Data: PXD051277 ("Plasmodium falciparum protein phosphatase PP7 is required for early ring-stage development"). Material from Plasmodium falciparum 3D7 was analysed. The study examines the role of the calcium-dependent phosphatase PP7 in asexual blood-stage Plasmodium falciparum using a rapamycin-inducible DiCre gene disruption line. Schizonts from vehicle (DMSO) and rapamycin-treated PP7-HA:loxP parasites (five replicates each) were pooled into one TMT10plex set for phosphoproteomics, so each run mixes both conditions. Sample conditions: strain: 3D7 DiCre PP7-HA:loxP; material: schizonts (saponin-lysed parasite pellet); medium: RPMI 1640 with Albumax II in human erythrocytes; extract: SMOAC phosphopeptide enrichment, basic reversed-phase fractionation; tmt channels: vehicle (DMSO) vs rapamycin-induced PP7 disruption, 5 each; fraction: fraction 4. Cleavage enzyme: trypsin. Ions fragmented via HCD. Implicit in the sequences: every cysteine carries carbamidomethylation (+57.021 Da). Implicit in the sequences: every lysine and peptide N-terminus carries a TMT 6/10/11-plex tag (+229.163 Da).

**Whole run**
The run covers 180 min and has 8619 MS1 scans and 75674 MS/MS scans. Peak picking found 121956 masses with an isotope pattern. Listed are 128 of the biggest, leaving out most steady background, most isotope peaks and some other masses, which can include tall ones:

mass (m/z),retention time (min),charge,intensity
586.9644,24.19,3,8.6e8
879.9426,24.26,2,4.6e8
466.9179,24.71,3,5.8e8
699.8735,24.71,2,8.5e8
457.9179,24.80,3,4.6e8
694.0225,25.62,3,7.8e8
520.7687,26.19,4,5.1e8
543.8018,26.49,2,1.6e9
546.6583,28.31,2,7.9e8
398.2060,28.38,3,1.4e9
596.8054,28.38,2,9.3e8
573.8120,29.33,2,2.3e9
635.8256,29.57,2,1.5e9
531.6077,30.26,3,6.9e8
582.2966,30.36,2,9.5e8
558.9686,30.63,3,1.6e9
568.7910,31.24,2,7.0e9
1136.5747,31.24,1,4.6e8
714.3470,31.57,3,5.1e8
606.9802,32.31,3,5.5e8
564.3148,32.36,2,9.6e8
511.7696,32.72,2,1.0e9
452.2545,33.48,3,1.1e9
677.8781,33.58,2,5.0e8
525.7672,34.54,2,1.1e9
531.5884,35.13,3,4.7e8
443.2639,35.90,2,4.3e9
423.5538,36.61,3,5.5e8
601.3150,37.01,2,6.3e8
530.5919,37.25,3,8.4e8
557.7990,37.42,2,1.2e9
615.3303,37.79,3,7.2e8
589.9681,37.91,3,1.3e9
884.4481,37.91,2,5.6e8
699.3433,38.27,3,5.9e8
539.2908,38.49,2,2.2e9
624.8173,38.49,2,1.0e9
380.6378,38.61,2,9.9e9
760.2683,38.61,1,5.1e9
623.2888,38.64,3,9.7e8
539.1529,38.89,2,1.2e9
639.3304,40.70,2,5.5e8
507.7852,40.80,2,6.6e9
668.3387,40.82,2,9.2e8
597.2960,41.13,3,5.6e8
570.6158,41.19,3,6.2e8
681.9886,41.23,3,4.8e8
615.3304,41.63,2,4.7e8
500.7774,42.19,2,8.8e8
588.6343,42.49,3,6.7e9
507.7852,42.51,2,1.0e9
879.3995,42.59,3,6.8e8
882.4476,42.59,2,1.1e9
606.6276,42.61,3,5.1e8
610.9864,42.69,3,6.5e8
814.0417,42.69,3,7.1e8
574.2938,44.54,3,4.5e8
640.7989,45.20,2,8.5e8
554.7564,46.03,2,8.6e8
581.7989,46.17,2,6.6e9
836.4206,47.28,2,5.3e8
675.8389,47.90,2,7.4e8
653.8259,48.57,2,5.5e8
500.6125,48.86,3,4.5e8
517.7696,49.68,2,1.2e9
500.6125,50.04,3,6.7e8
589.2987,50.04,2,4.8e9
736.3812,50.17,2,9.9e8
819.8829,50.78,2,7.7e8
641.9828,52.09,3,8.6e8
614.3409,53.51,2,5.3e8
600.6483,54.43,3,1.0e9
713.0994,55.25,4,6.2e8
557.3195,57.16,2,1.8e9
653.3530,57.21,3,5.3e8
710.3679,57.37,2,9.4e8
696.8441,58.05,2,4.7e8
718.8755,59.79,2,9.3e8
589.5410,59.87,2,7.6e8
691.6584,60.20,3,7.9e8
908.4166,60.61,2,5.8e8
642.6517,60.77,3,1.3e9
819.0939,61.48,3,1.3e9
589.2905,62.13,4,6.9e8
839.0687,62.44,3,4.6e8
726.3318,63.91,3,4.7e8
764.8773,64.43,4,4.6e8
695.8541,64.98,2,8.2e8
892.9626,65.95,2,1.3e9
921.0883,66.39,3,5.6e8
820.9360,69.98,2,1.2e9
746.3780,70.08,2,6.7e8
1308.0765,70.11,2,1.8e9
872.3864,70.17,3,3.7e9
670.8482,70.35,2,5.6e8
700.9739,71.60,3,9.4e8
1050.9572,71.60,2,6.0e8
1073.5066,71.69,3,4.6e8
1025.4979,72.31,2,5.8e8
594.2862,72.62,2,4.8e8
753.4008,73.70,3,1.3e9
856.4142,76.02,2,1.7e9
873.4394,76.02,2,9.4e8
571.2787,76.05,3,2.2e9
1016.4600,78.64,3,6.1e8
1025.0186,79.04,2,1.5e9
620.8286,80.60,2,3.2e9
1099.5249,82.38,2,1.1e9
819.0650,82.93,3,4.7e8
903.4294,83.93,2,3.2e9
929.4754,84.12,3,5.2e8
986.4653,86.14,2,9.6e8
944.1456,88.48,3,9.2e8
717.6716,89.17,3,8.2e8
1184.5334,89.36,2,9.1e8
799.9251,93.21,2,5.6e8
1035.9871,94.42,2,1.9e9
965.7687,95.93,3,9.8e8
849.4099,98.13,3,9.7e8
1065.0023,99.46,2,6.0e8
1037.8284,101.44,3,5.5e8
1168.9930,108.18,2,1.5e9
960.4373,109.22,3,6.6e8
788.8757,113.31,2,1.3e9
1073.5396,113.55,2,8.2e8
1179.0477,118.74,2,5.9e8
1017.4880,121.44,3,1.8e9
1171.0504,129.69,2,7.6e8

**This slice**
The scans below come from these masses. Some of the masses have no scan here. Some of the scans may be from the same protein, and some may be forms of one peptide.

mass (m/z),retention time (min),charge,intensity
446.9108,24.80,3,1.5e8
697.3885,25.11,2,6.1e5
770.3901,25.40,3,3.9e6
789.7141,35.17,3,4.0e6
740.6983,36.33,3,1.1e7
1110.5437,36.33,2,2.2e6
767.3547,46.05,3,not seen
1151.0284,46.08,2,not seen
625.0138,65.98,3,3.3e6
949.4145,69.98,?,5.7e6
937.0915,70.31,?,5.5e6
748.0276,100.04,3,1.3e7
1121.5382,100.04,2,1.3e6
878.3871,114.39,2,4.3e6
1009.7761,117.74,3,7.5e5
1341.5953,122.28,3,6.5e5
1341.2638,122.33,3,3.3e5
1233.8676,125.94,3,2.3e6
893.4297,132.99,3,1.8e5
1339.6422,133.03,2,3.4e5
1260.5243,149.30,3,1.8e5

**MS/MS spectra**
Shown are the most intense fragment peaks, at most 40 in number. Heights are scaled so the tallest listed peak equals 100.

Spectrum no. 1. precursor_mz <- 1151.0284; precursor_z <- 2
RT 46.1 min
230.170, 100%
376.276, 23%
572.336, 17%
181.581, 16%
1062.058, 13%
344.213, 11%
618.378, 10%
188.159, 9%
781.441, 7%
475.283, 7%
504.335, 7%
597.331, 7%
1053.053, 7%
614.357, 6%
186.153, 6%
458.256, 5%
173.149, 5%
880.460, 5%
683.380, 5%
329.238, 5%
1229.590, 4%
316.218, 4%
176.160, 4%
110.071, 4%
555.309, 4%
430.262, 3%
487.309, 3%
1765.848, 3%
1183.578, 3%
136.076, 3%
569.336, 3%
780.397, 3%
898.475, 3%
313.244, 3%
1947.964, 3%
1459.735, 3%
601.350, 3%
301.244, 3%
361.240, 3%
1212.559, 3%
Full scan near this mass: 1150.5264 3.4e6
Fragment annotation: 376.276 y1 +K, 504.335 y2 +Q, 618.378 y3 +N, 781.441 y4 +Y, 344.213 b1 +N, 458.256 b2 +N, 614.357 b3 +R, 487.309 y2-17, 601.350 y3-17, 597.331 b3-17, 683.380 b4-98, 898.475 b6-98, 316.218 a1, 430.262 a2, 136.076 imm Y, 230.170 whole tag
Best candidate: NNRS(ph)NTNS(ph)ELYNQK with an M+1 precursor
Estimated probability: 70%
Not ruled out: NNRSNT(ph)NS(ph)ELYNQK with an M+1 precursor (prob. 20%); NNRS(ph)NT(ph)NSELYNQK with an M+1 precursor (prob. 5%)
Source protein: Eukaryotic translation initation factor 4 gamma (PF3D7_1312900, C0H5B1)

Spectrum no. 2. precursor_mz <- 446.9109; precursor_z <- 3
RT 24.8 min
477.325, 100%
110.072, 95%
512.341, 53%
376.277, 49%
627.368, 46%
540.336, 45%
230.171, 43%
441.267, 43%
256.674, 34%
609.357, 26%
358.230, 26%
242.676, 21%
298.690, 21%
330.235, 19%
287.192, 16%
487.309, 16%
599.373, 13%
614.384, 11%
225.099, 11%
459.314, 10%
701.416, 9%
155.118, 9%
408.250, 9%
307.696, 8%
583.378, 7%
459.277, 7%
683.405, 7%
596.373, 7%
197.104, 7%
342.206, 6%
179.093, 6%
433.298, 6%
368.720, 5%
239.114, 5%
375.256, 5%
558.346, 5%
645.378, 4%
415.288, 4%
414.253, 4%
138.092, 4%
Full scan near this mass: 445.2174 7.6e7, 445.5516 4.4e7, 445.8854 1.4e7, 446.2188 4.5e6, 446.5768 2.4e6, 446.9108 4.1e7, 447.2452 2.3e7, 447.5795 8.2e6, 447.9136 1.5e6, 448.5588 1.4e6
Fragment annotation: 376.277 y1 +K, 477.325 y2 +T, 614.384 y3 +H, 307.696 y3(2+), 287.192 b1 +G, 358.230 b2 +A, 459.277 b3 +T, 558.346 b4 +V, 459.314 y2-18, 596.373 y3-18, 298.690 y3-18(2+), 683.405 y4-98, 342.206 y4-98(2+), 441.267 b3-18, 540.336 b4-18, 627.368 b5-98, 330.235 a2, 414.253 p-98(3+), 239.114 internal-HT, 110.072 imm H, 230.171 whole tag
Best candidate: GATVS(ph)HTK
Estimated probability: 70%
Not ruled out: GAT(ph)VSHTK (prob. 30%)
Source protein: Serine-repeat antigen protein 6 (SERA6, Q9TY96)

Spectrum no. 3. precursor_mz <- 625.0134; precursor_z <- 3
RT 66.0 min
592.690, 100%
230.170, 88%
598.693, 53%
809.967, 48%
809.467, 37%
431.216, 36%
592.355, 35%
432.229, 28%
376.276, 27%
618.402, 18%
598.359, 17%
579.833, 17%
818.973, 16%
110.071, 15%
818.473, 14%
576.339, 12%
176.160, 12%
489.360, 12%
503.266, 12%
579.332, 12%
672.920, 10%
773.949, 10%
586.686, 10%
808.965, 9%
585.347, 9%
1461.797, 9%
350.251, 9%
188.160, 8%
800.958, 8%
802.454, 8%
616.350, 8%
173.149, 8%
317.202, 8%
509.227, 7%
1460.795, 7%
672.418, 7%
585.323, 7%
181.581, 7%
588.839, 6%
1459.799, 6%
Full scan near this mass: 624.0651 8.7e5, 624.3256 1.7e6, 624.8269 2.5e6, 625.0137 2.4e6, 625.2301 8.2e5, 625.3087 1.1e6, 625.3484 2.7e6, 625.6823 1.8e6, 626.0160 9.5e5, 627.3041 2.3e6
Fragment annotation: 376.276 y1 +K, 489.360 y2 +L, 618.402 y3 +E, 317.202 b1 +S, 432.229 b2 +D, 503.266 b3 +A, 616.350 b4 +L, 802.454 y5-98, 672.418 y8-98(2+), 579.332 b7-98(2+), 592.355 p-98(3+), 230.170 whole tag, 579.833 b7-98(2+) isotope, 672.920 y8-98(2+) isotope
Best candidate: SDALKS(ph)DELK
Estimated probability: 99%
Source protein: Uncharacterized protein (PF3D7_0616900, C6KT10)

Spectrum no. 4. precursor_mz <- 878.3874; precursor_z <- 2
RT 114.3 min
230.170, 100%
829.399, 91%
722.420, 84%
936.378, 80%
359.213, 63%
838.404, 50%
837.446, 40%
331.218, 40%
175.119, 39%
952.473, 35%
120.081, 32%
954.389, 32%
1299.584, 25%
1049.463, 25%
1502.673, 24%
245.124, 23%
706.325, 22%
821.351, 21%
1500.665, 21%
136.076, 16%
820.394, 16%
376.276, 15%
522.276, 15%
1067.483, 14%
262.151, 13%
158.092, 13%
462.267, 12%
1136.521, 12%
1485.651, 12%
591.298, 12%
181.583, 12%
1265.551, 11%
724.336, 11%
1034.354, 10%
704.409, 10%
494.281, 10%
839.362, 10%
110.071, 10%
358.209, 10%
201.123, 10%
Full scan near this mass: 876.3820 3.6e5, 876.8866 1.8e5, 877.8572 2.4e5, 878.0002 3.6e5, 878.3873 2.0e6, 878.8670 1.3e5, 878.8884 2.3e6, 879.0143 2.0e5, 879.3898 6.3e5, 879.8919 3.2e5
Fragment annotation: 175.119 y1 +R, 262.151 y2 +S, 462.267 y4 +SL, 722.420 y6 +LF, 837.446 y7 +D, 952.473 y8 +D, 359.213 b1 +E, 522.276 b2 +Y, 1034.354 b6, 158.092 y1-17, 245.124 y2-17, 358.209 y3-17, 704.409 y6-18, 1136.521 y10-98, 1299.584 y11-98, 591.298 b3-98, 706.325 b4-98, 821.351 b5-98, 936.378 b6-98, 1049.463 b7-98, 331.218 a1, 494.281 a2, 829.399 p-98(2+), 201.123 internal-SL, 120.081 imm F, 136.076 imm Y, 230.170 whole tag
Best candidate: EYS(ph)DDDLFSLSR
Estimated probability: 99%
Source protein: Uncharacterized protein (PF3D7_0616900, C6KT10)

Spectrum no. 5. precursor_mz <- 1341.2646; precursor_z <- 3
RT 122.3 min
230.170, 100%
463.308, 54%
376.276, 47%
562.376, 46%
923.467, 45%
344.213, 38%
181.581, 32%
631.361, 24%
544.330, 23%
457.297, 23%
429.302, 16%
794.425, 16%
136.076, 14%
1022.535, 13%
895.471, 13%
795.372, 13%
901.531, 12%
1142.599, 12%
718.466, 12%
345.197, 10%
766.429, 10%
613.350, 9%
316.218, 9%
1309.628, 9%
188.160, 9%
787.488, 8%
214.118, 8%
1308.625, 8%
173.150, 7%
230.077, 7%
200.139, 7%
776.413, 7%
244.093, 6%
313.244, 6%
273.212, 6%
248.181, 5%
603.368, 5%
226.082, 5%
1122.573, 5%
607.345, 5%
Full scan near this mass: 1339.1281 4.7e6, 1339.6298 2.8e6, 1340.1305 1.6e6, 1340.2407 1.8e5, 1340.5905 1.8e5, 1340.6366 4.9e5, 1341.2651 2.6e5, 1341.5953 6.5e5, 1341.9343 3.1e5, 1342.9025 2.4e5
Fragment annotation: 376.276 y1 +K, 463.308 y2 +S, 562.376 y3 +V, 718.466 y5 +GV, 344.213 b1 +N, 457.297 b2 +I, 544.330 b3 +S, 631.361 b4 +S, 794.425 b5 +Y, 923.467 b6 +E, 1022.535 b7 +V, 1308.625 b10 +GND, 787.488 y6-98, 901.531 y7-98, 613.350 b4-18, 776.413 b5-18, 316.218 a1, 429.302 a2, 603.368 a4, 766.429 a5, 895.471 a6, 214.118 internal-NV, 226.082 internal-NE-18, 230.077 internal-ND, 244.093 internal-NE, 136.076 imm Y, 230.170 whole tag, 1309.628 b10 isotope
Best candidate: NISSYEVGNDYSNNDNENVVNLGS(ph)DNS(ph)GVVSK
Estimated probability: 40%
Not ruled out: NISSYEVGNDYS(ph)NNDNENVVNLGSDNS(ph)GVVSK (prob. 30%); NISSYEVGNDY(ph)SNNDNENVVNLGSDNS(ph)GVVSK (prob. 25%)
Source protein: Uncharacterized protein (PF3D7_0616900, C6KT10)

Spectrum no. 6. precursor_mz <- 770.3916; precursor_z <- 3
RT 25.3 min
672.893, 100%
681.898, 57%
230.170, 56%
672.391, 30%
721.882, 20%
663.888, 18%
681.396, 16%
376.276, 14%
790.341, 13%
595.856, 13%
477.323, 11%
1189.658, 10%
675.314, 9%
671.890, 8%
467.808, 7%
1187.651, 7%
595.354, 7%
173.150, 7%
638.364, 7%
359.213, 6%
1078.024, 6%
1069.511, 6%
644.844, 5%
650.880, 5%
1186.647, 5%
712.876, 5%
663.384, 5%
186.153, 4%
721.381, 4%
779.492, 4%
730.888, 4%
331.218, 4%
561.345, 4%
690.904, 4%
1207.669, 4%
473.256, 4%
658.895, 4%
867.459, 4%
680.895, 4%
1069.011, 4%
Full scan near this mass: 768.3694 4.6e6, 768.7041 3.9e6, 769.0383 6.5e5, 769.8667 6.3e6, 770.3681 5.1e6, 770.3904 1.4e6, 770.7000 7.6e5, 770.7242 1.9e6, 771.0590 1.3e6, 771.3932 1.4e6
Fragment annotation: 376.276 y1 +K, 467.808 y4(2+) +SNK, 359.213 b1 +E, 473.256 b2 +N, 675.314 b4 +SD, 790.341 b5 +D, 331.218 a1, 230.170 whole tag
Best candidate: ENSDDQNNNDSNKK
Estimated probability: 90%
Source protein: Serine-repeat antigen protein 6 (SERA6, Q9TY96)

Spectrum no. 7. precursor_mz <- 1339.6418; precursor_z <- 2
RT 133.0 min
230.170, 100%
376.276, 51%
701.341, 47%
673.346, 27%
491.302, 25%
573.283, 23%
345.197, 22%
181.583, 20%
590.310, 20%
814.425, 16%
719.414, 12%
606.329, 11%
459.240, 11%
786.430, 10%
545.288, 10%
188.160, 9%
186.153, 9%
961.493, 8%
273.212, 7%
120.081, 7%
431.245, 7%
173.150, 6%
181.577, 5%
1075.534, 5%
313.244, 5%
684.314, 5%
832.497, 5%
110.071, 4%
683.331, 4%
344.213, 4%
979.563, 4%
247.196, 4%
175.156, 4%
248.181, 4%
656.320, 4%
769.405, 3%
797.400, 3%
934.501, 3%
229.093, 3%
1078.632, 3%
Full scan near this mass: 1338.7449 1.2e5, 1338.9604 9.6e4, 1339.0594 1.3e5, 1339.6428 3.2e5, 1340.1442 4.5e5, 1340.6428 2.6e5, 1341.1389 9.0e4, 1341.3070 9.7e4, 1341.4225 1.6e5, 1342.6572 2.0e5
Fragment annotation: 376.276 y1 +K, 491.302 y2 +D, 606.329 y3 +D, 719.414 y4 +I, 832.497 y5 +I, 979.563 y6 +F, 1078.632 y7 +V, 345.197 b1 +D, 459.240 b2 +N, 573.283 b3 +N, 701.341 b4 +Q, 814.425 b5 +I, 961.493 b6 +F, 1075.534 b7 +N, 683.331 b4-18, 684.314 b4-17, 797.400 b5-17, 431.245 a2, 545.288 a3, 673.346 a4, 786.430 a5, 229.093 internal-NN, 120.081 imm F, 230.170 whole tag
Best candidate: DNNQIFNNS(ph)EDVFIIDDK
Estimated probability: 99%
Source protein: Uncharacterized protein (PF3D7_0616900, C6KT10)

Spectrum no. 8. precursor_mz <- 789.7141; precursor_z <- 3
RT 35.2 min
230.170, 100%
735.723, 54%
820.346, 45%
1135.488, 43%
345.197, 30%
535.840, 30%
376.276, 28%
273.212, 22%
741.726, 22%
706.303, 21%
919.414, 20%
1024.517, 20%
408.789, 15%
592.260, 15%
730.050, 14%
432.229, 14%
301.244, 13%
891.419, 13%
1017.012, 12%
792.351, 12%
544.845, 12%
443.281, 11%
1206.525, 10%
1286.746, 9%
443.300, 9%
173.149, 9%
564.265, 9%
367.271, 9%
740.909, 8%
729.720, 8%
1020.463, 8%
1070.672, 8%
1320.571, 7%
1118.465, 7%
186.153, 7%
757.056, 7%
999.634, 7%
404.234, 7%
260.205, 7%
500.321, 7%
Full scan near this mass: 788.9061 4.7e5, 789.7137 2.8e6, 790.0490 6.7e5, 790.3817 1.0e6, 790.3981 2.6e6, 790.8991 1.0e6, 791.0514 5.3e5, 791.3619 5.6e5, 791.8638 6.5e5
Fragment annotation: 376.276 y1 +K, 367.271 y2(2+) +K, 345.197 b1 +D, 432.229 b2 +S, 592.260 b3 +C, 706.303 b4 +N, 820.346 b5 +N, 919.414 b6 +V, 1020.463 b7 +T, 1135.488 b8 +D, 1206.525 b9 +A, 1320.571 b10 +N, 1118.465 b8-17, 404.234 a2, 564.265 a3, 792.351 a5, 891.419 a6, 757.056 p-98(3+), 230.170 whole tag
Best candidate: DSCNNVTDANS(ph)M(ox)KK
Estimated probability: 99%
Source protein: Plasmodium RESA N-terminal domain-containing protein (PF3D7_1253100, Q8I4Q5)

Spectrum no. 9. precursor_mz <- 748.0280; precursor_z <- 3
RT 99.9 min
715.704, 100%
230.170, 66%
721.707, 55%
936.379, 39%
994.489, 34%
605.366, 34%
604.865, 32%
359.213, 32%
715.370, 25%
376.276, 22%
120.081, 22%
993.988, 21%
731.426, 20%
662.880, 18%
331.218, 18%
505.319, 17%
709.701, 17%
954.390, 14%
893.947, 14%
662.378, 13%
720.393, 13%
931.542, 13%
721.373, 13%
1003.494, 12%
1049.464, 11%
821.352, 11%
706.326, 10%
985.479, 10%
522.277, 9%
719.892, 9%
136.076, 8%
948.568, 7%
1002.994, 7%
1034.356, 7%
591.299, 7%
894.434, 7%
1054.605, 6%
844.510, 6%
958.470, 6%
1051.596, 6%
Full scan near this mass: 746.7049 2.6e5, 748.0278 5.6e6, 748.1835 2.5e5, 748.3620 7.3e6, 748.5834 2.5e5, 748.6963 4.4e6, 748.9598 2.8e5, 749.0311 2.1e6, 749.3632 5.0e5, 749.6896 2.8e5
Relative to scan 4, this peptide measures about 486.30 Da heavier. The peaks in common include scan 4's b1, b2 and b6. Moved by the same mass: that scan's y4 to 948.568 (y6 here).
Fragment annotation: 376.276 y1 +K, 505.319 y2 +E, 948.568 y6, 604.865 y8(2+) +LF, 662.378 y9(2+) +D, 719.892 y10(2+) +D, 359.213 b1 +E, 522.277 b2 +Y, 1034.356 b6, 731.426 y4-17, 844.510 y5-17, 931.542 y6-17, 591.299 b3-98, 706.326 b4-98, 821.352 b5-98, 936.379 b6-98, 1049.464 b7-98, 715.370 p-98(3+), 120.081 imm F, 136.076 imm Y, 230.170 whole tag, 605.366 y8(2+) isotope, 662.880 y9(2+) isotope, 720.393 y10(2+) isotope
Best candidate: EYS(ph)DDDLFSLSREK
Estimated probability: 99%
Source protein: Uncharacterized protein (PF3D7_0616900, C6KT10)

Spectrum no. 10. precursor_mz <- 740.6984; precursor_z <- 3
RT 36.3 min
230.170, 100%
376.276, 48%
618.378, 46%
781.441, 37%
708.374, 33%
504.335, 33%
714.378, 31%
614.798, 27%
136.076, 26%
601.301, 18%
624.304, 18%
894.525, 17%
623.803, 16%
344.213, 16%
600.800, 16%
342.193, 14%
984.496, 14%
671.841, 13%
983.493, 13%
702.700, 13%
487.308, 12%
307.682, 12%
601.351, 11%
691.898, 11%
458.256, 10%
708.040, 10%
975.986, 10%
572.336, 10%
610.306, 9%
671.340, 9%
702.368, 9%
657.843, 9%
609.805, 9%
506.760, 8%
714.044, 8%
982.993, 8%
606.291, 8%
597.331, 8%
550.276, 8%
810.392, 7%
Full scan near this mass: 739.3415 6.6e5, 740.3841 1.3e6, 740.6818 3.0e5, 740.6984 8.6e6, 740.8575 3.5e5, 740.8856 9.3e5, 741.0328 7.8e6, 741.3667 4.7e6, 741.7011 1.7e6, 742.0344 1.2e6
Fragment annotation: 376.276 y1 +K, 504.335 y2 +Q, 618.378 y3 +N, 781.441 y4 +Y, 894.525 y5 +L, 344.213 b1 +N, 458.256 b2 +N, 307.682 b3(2+) +R, 487.308 y2-17, 601.351 y3-17, 597.331 b3-17, 342.193 b4-98(2+), 506.760 b7-98(2+), 550.276 b8-98(2+), 614.798 b9-98(2+), 671.340 b10-98(2+), 708.040 p-98(3+), 136.076 imm Y, 230.170 whole tag, 671.841 b10-98(2+) isotope
Best candidate: NNRS(ph)NTNSELYNQK
Estimated probability: 90%
Not ruled out: NNRSNT(ph)NSELYNQK (prob. 5%)
Source protein: Eukaryotic translation initation factor 4 gamma (PF3D7_1312900, C0H5B1)

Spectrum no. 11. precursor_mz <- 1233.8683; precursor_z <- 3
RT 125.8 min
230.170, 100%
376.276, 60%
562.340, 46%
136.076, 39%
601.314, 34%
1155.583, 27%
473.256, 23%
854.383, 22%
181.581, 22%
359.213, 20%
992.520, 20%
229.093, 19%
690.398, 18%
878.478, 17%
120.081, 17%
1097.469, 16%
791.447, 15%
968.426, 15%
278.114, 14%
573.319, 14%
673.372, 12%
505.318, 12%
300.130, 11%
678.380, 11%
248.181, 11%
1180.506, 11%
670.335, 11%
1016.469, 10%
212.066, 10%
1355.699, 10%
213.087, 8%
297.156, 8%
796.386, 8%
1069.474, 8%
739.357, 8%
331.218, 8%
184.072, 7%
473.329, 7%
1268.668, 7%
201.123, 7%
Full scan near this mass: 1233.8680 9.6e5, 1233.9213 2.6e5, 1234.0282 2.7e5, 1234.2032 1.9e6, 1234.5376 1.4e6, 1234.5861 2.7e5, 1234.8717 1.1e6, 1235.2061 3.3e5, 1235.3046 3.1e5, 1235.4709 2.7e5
Fragment annotation: 376.276 y1 +K, 505.318 y2 +E, 562.340 y3 +G, 690.398 y4 +Q, 791.447 y5 +T, 878.478 y6 +S, 992.520 y7 +N, 1155.583 y8 +Y, 1268.668 y9 +I, 1355.699 y10 +S, 359.213 b1 +E, 473.256 b2 +N, 601.314 b3 +Q, 673.372 y4-17, 670.335 b4-98, 331.218 a1, 573.319 a3, 201.123 internal-LS, 229.093 internal-NN, 278.114 internal-YN, 300.130 internal-NNA, 120.081 imm F, 136.076 imm Y, 230.170 whole tag
Best candidate: ENQS(ph)S(ph)DNETFNNAYNNLSIYNSTQGEK
Estimated probability: 40%
Not ruled out: ENQSS(ph)DNET(ph)FNNAYNNLSIYNSTQGEK (prob. 20%); ENQS(ph)SDNET(ph)FNNAYNNLSIYNSTQGEK (prob. 20%); ENQS(ph)SDNETFNNAY(ph)NNLSIYNSTQGEK (prob. 10%)
Source protein: Uncharacterized protein (PF3D7_0616900, C6KT10)

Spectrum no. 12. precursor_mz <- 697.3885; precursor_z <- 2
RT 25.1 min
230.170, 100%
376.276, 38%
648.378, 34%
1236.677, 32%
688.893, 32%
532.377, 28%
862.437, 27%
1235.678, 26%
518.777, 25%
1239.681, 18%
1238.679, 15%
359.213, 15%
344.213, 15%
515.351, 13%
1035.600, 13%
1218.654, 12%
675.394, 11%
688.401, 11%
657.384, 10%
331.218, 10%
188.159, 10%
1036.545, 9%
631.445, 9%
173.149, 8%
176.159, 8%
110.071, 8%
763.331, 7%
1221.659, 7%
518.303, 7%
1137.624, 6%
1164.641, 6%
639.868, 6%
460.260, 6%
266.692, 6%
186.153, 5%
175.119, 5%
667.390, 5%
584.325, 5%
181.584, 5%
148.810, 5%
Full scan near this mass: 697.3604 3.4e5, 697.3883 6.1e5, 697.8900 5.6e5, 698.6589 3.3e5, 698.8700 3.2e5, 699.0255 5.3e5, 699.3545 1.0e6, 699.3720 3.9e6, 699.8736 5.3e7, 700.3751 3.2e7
Fragment annotation: 376.276 y1 +K, 532.377 y2 +R, 631.445 y3 +V, 763.331 b5, 515.351 y2-17, 230.170 whole tag
Best candidate: SEDSDVRK
Estimated probability: 90%
Source protein: Serine-repeat antigen protein 6 (SERA6, Q9TY96)

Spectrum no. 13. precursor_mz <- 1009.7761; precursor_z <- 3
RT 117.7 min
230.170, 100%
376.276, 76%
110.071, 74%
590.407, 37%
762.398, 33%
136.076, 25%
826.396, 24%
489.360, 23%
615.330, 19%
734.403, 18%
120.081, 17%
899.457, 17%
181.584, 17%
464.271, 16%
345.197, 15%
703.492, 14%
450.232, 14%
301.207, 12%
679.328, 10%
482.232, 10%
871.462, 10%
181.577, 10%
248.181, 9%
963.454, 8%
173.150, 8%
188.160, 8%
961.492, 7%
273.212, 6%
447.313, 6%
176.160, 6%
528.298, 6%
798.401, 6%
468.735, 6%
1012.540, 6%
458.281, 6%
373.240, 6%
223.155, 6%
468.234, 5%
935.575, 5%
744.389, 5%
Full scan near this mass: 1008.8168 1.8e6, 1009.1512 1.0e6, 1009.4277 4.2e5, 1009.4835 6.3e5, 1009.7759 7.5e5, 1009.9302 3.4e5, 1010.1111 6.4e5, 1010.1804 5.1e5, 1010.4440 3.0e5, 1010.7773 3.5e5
Fragment annotation: 376.276 y1 +K, 489.360 y2 +L, 590.407 y3 +T, 703.492 y4 +I, 679.328 b4, 826.396 b5 +F, 963.454 b6 +H, 482.232 b6(2+), 935.575 y6-98, 528.298 b3-64, 615.330 b4-64, 762.398 b5-64, 899.457 b6-64, 1012.540 b7-64, 798.401 a5, 110.071 imm H, 120.081 imm F, 136.076 imm Y, 230.170 whole tag
Best candidate: M(ox)NTSFHIYS(ph)EDDNDS(ph)YITLK
Estimated probability: 45%
Not ruled out: M(ox)NTSFHIY(ph)SEDDNDS(ph)YITLK (prob. 35%)
Source protein: Uncharacterized protein (PF3D7_0616900, C6KT10)

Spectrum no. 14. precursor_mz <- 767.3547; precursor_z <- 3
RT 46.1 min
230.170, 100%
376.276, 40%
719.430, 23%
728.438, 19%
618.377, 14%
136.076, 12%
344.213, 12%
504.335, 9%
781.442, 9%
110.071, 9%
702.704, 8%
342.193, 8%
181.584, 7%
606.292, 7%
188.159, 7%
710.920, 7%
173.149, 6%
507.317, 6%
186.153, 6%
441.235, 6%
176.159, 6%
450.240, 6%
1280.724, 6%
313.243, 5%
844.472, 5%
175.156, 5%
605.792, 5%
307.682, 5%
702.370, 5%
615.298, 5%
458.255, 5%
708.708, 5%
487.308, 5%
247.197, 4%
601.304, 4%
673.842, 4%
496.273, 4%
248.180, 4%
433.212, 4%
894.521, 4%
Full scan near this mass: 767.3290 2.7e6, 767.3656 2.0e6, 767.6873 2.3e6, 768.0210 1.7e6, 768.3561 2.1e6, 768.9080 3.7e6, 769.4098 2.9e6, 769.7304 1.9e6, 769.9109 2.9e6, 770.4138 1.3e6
Compared with scan 10, the neutral mass is about 79.97 Da heavier. Shared peaks include scan 10's b1, b2, b3(2+), y1, y2, y3, y4 and y5.
Fragment annotation: 376.276 y1 +K, 504.335 y2 +Q, 618.377 y3 +N, 781.442 y4 +Y, 894.521 y5 +L, 344.213 b1 +N, 458.255 b2 +N, 307.682 b3(2+) +R, 487.308 y2-17, 342.193 b4-98(2+), 136.076 imm Y, 230.170 whole tag
Best candidate: NNRS(ph)NTNS(ph)ELYNQK
Estimated probability: 60%
Not ruled out: NNRS(ph)NT(ph)NSELYNQK (prob. 35%)
Source protein: Eukaryotic translation initation factor 4 gamma (PF3D7_1312900, C0H5B1)

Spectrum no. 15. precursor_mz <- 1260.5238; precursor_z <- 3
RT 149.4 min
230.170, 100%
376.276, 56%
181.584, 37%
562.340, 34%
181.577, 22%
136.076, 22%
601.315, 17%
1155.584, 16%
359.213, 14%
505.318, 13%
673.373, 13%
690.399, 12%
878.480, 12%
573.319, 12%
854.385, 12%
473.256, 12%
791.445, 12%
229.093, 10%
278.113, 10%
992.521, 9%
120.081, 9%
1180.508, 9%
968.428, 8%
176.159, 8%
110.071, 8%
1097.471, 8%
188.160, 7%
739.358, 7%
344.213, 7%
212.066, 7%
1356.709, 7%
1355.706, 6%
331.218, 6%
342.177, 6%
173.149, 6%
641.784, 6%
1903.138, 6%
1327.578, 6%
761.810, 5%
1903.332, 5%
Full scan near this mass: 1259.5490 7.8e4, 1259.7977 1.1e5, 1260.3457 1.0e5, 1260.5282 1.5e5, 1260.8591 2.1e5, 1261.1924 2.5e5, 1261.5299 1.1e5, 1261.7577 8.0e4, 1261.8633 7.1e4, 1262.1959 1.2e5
Fragment annotation: 376.276 y1 +K, 505.318 y2 +E, 562.340 y3 +G, 690.399 y4 +Q, 791.445 y5 +T, 878.480 y6 +S, 992.521 y7 +N, 1155.584 y8 +Y, 1355.706 y10 +SI, 359.213 b1 +E, 473.256 b2 +N, 601.315 b3 +Q, 673.373 y4-17, 331.218 a1, 573.319 a3, 229.093 internal-NN, 278.113 internal-YN, 342.177 internal-NNL, 120.081 imm F, 136.076 imm Y, 230.170 whole tag, 1356.709 y10 isotope
Best candidate: ENQS(ph)S(ph)DNET(ph)FNNAYNNLSIYNSTQGEK
Estimated probability: 35%
Not ruled out: ENQS(ph)S(ph)DNETFNNAY(ph)NNLSIYNSTQGEK (prob. 15%); ENQSS(ph)DNET(ph)FNNAY(ph)NNLSIYNSTQGEK (prob. 10%); ENQS(ph)SDNET(ph)FNNAY(ph)NNLSIYNSTQGEK (prob. 10%)
Source protein: Uncharacterized protein (PF3D7_0616900, C6KT10), if the peptide is right

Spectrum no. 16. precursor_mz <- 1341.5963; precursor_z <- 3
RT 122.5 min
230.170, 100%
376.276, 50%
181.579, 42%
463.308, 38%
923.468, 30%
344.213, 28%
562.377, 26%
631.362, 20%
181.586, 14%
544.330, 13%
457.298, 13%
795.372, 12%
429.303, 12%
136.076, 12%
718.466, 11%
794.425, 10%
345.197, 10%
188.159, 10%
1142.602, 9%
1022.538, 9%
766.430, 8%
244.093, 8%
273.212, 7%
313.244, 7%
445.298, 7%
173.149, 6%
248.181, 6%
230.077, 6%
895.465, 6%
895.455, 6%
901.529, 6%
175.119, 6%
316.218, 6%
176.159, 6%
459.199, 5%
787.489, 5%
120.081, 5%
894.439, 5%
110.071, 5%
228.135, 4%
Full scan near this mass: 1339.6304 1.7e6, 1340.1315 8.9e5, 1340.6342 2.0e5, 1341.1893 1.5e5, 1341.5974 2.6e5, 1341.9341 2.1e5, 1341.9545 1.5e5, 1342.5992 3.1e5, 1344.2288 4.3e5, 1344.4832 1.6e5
Fragment annotation: 376.276 y1 +K, 463.308 y2 +S, 562.377 y3 +V, 718.466 y5 +GV, 344.213 b1 +N, 457.298 b2 +I, 544.330 b3 +S, 631.362 b4 +S, 794.425 b5 +Y, 923.468 b6 +E, 1022.538 b7 +V, 445.298 y2-18, 787.489 y6-98, 901.529 y7-98, 316.218 a1, 429.303 a2, 766.430 a5, 228.135 internal-NL, 230.077 internal-ND, 244.093 internal-NE, 136.076 imm Y, 230.170 whole tag
Best candidate: NISSYEVGNDYSNNDNENVVNLGS(ph)DNS(ph)GVVSK with an M+1 precursor
Estimated probability: 35%
Not ruled out: NISSYEVGNDY(ph)SNNDNENVVNLGSDNS(ph)GVVSK with an M+1 precursor (prob. 30%); NISSYEVGNDYS(ph)NNDNENVVNLGSDNS(ph)GVVSK with an M+1 precursor (prob. 25%)
Source protein: Uncharacterized protein (PF3D7_0616900, C6KT10)

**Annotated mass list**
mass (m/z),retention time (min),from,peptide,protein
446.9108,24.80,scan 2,GATVS(ph)HTK (site uncertain),SERA6
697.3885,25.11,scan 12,SEDSDVRK,SERA6
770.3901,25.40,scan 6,ENSDDQNNNDSNKK,SERA6
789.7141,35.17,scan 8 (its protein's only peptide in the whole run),DSCNNVTDANS(ph)M(ox)KK,Plasmodium RESA N-terminal domain-containing protein (Q8I4Q5) (rests on one peptide)
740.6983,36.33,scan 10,NNRS(ph)NTNSELYNQK (site uncertain),Eukaryotic translation initation factor 4 gamma (C0H5B1)
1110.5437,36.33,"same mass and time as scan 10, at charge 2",NNRS(ph)NTNSELYNQK (site uncertain),Eukaryotic translation initation factor 4 gamma (C0H5B1)
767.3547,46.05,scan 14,NNRS(ph)NTNS(ph)ELYNQK (site uncertain),Eukaryotic translation initation factor 4 gamma (C0H5B1)
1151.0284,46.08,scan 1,NNRS(ph)NTNS(ph)ELYNQK with an M+1 precursor (site uncertain),Eukaryotic translation initation factor 4 gamma (C0H5B1)
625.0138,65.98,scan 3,SDALKS(ph)DELK,Uncharacterized protein (C6KT10)
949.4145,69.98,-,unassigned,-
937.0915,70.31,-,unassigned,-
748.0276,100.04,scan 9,EYS(ph)DDDLFSLSREK,Uncharacterized protein (C6KT10)
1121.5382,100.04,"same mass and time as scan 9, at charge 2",EYS(ph)DDDLFSLSREK,Uncharacterized protein (C6KT10)
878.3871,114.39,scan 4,EYS(ph)DDDLFSLSR,Uncharacterized protein (C6KT10)
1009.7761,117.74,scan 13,M(ox)NTSFHIYS(ph)EDDNDS(ph)YITLK (site uncertain),Uncharacterized protein (C6KT10)
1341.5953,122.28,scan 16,NISSYEVGNDYSNNDNENVVNLGS(ph)DNS(ph)GVVSK with an M+1 precursor (site uncertain),Uncharacterized protein (C6KT10)
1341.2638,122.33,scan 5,NISSYEVGNDYSNNDNENVVNLGS(ph)DNS(ph)GVVSK (site uncertain),Uncharacterized protein (C6KT10)
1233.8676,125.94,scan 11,ENQS(ph)S(ph)DNETFNNAYNNLSIYNSTQGEK (site uncertain),Uncharacterized protein (C6KT10)
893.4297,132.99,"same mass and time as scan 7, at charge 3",DNNQIFNNS(ph)EDVFIIDDK,Uncharacterized protein (C6KT10)
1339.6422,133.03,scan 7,DNNQIFNNS(ph)EDVFIIDDK,Uncharacterized protein (C6KT10)
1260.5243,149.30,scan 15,ENQS(ph)S(ph)DNET(ph)FNNAYNNLSIYNSTQGEK (only a guess),"Uncharacterized protein (C6KT10), if the peptide is right"

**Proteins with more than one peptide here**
- Scans 2, 6 and 12: 3 peptides of Serine-repeat antigen protein 6 (SERA6, Q9TY96). These scans cover residues 101-108, 269-276 and 536-549 of its 1031 residues.
- Scans 3, 4, 5, 7, 9, 11, 13 and 16: 7 peptides of Uncharacterized protein (PF3D7_0616900, C6KT10). These scans cover residues 140-159, 197-223, 298-329, 333-350, 578-591 and 854-863 of its 1321 residues. Scan 15 may belong here too.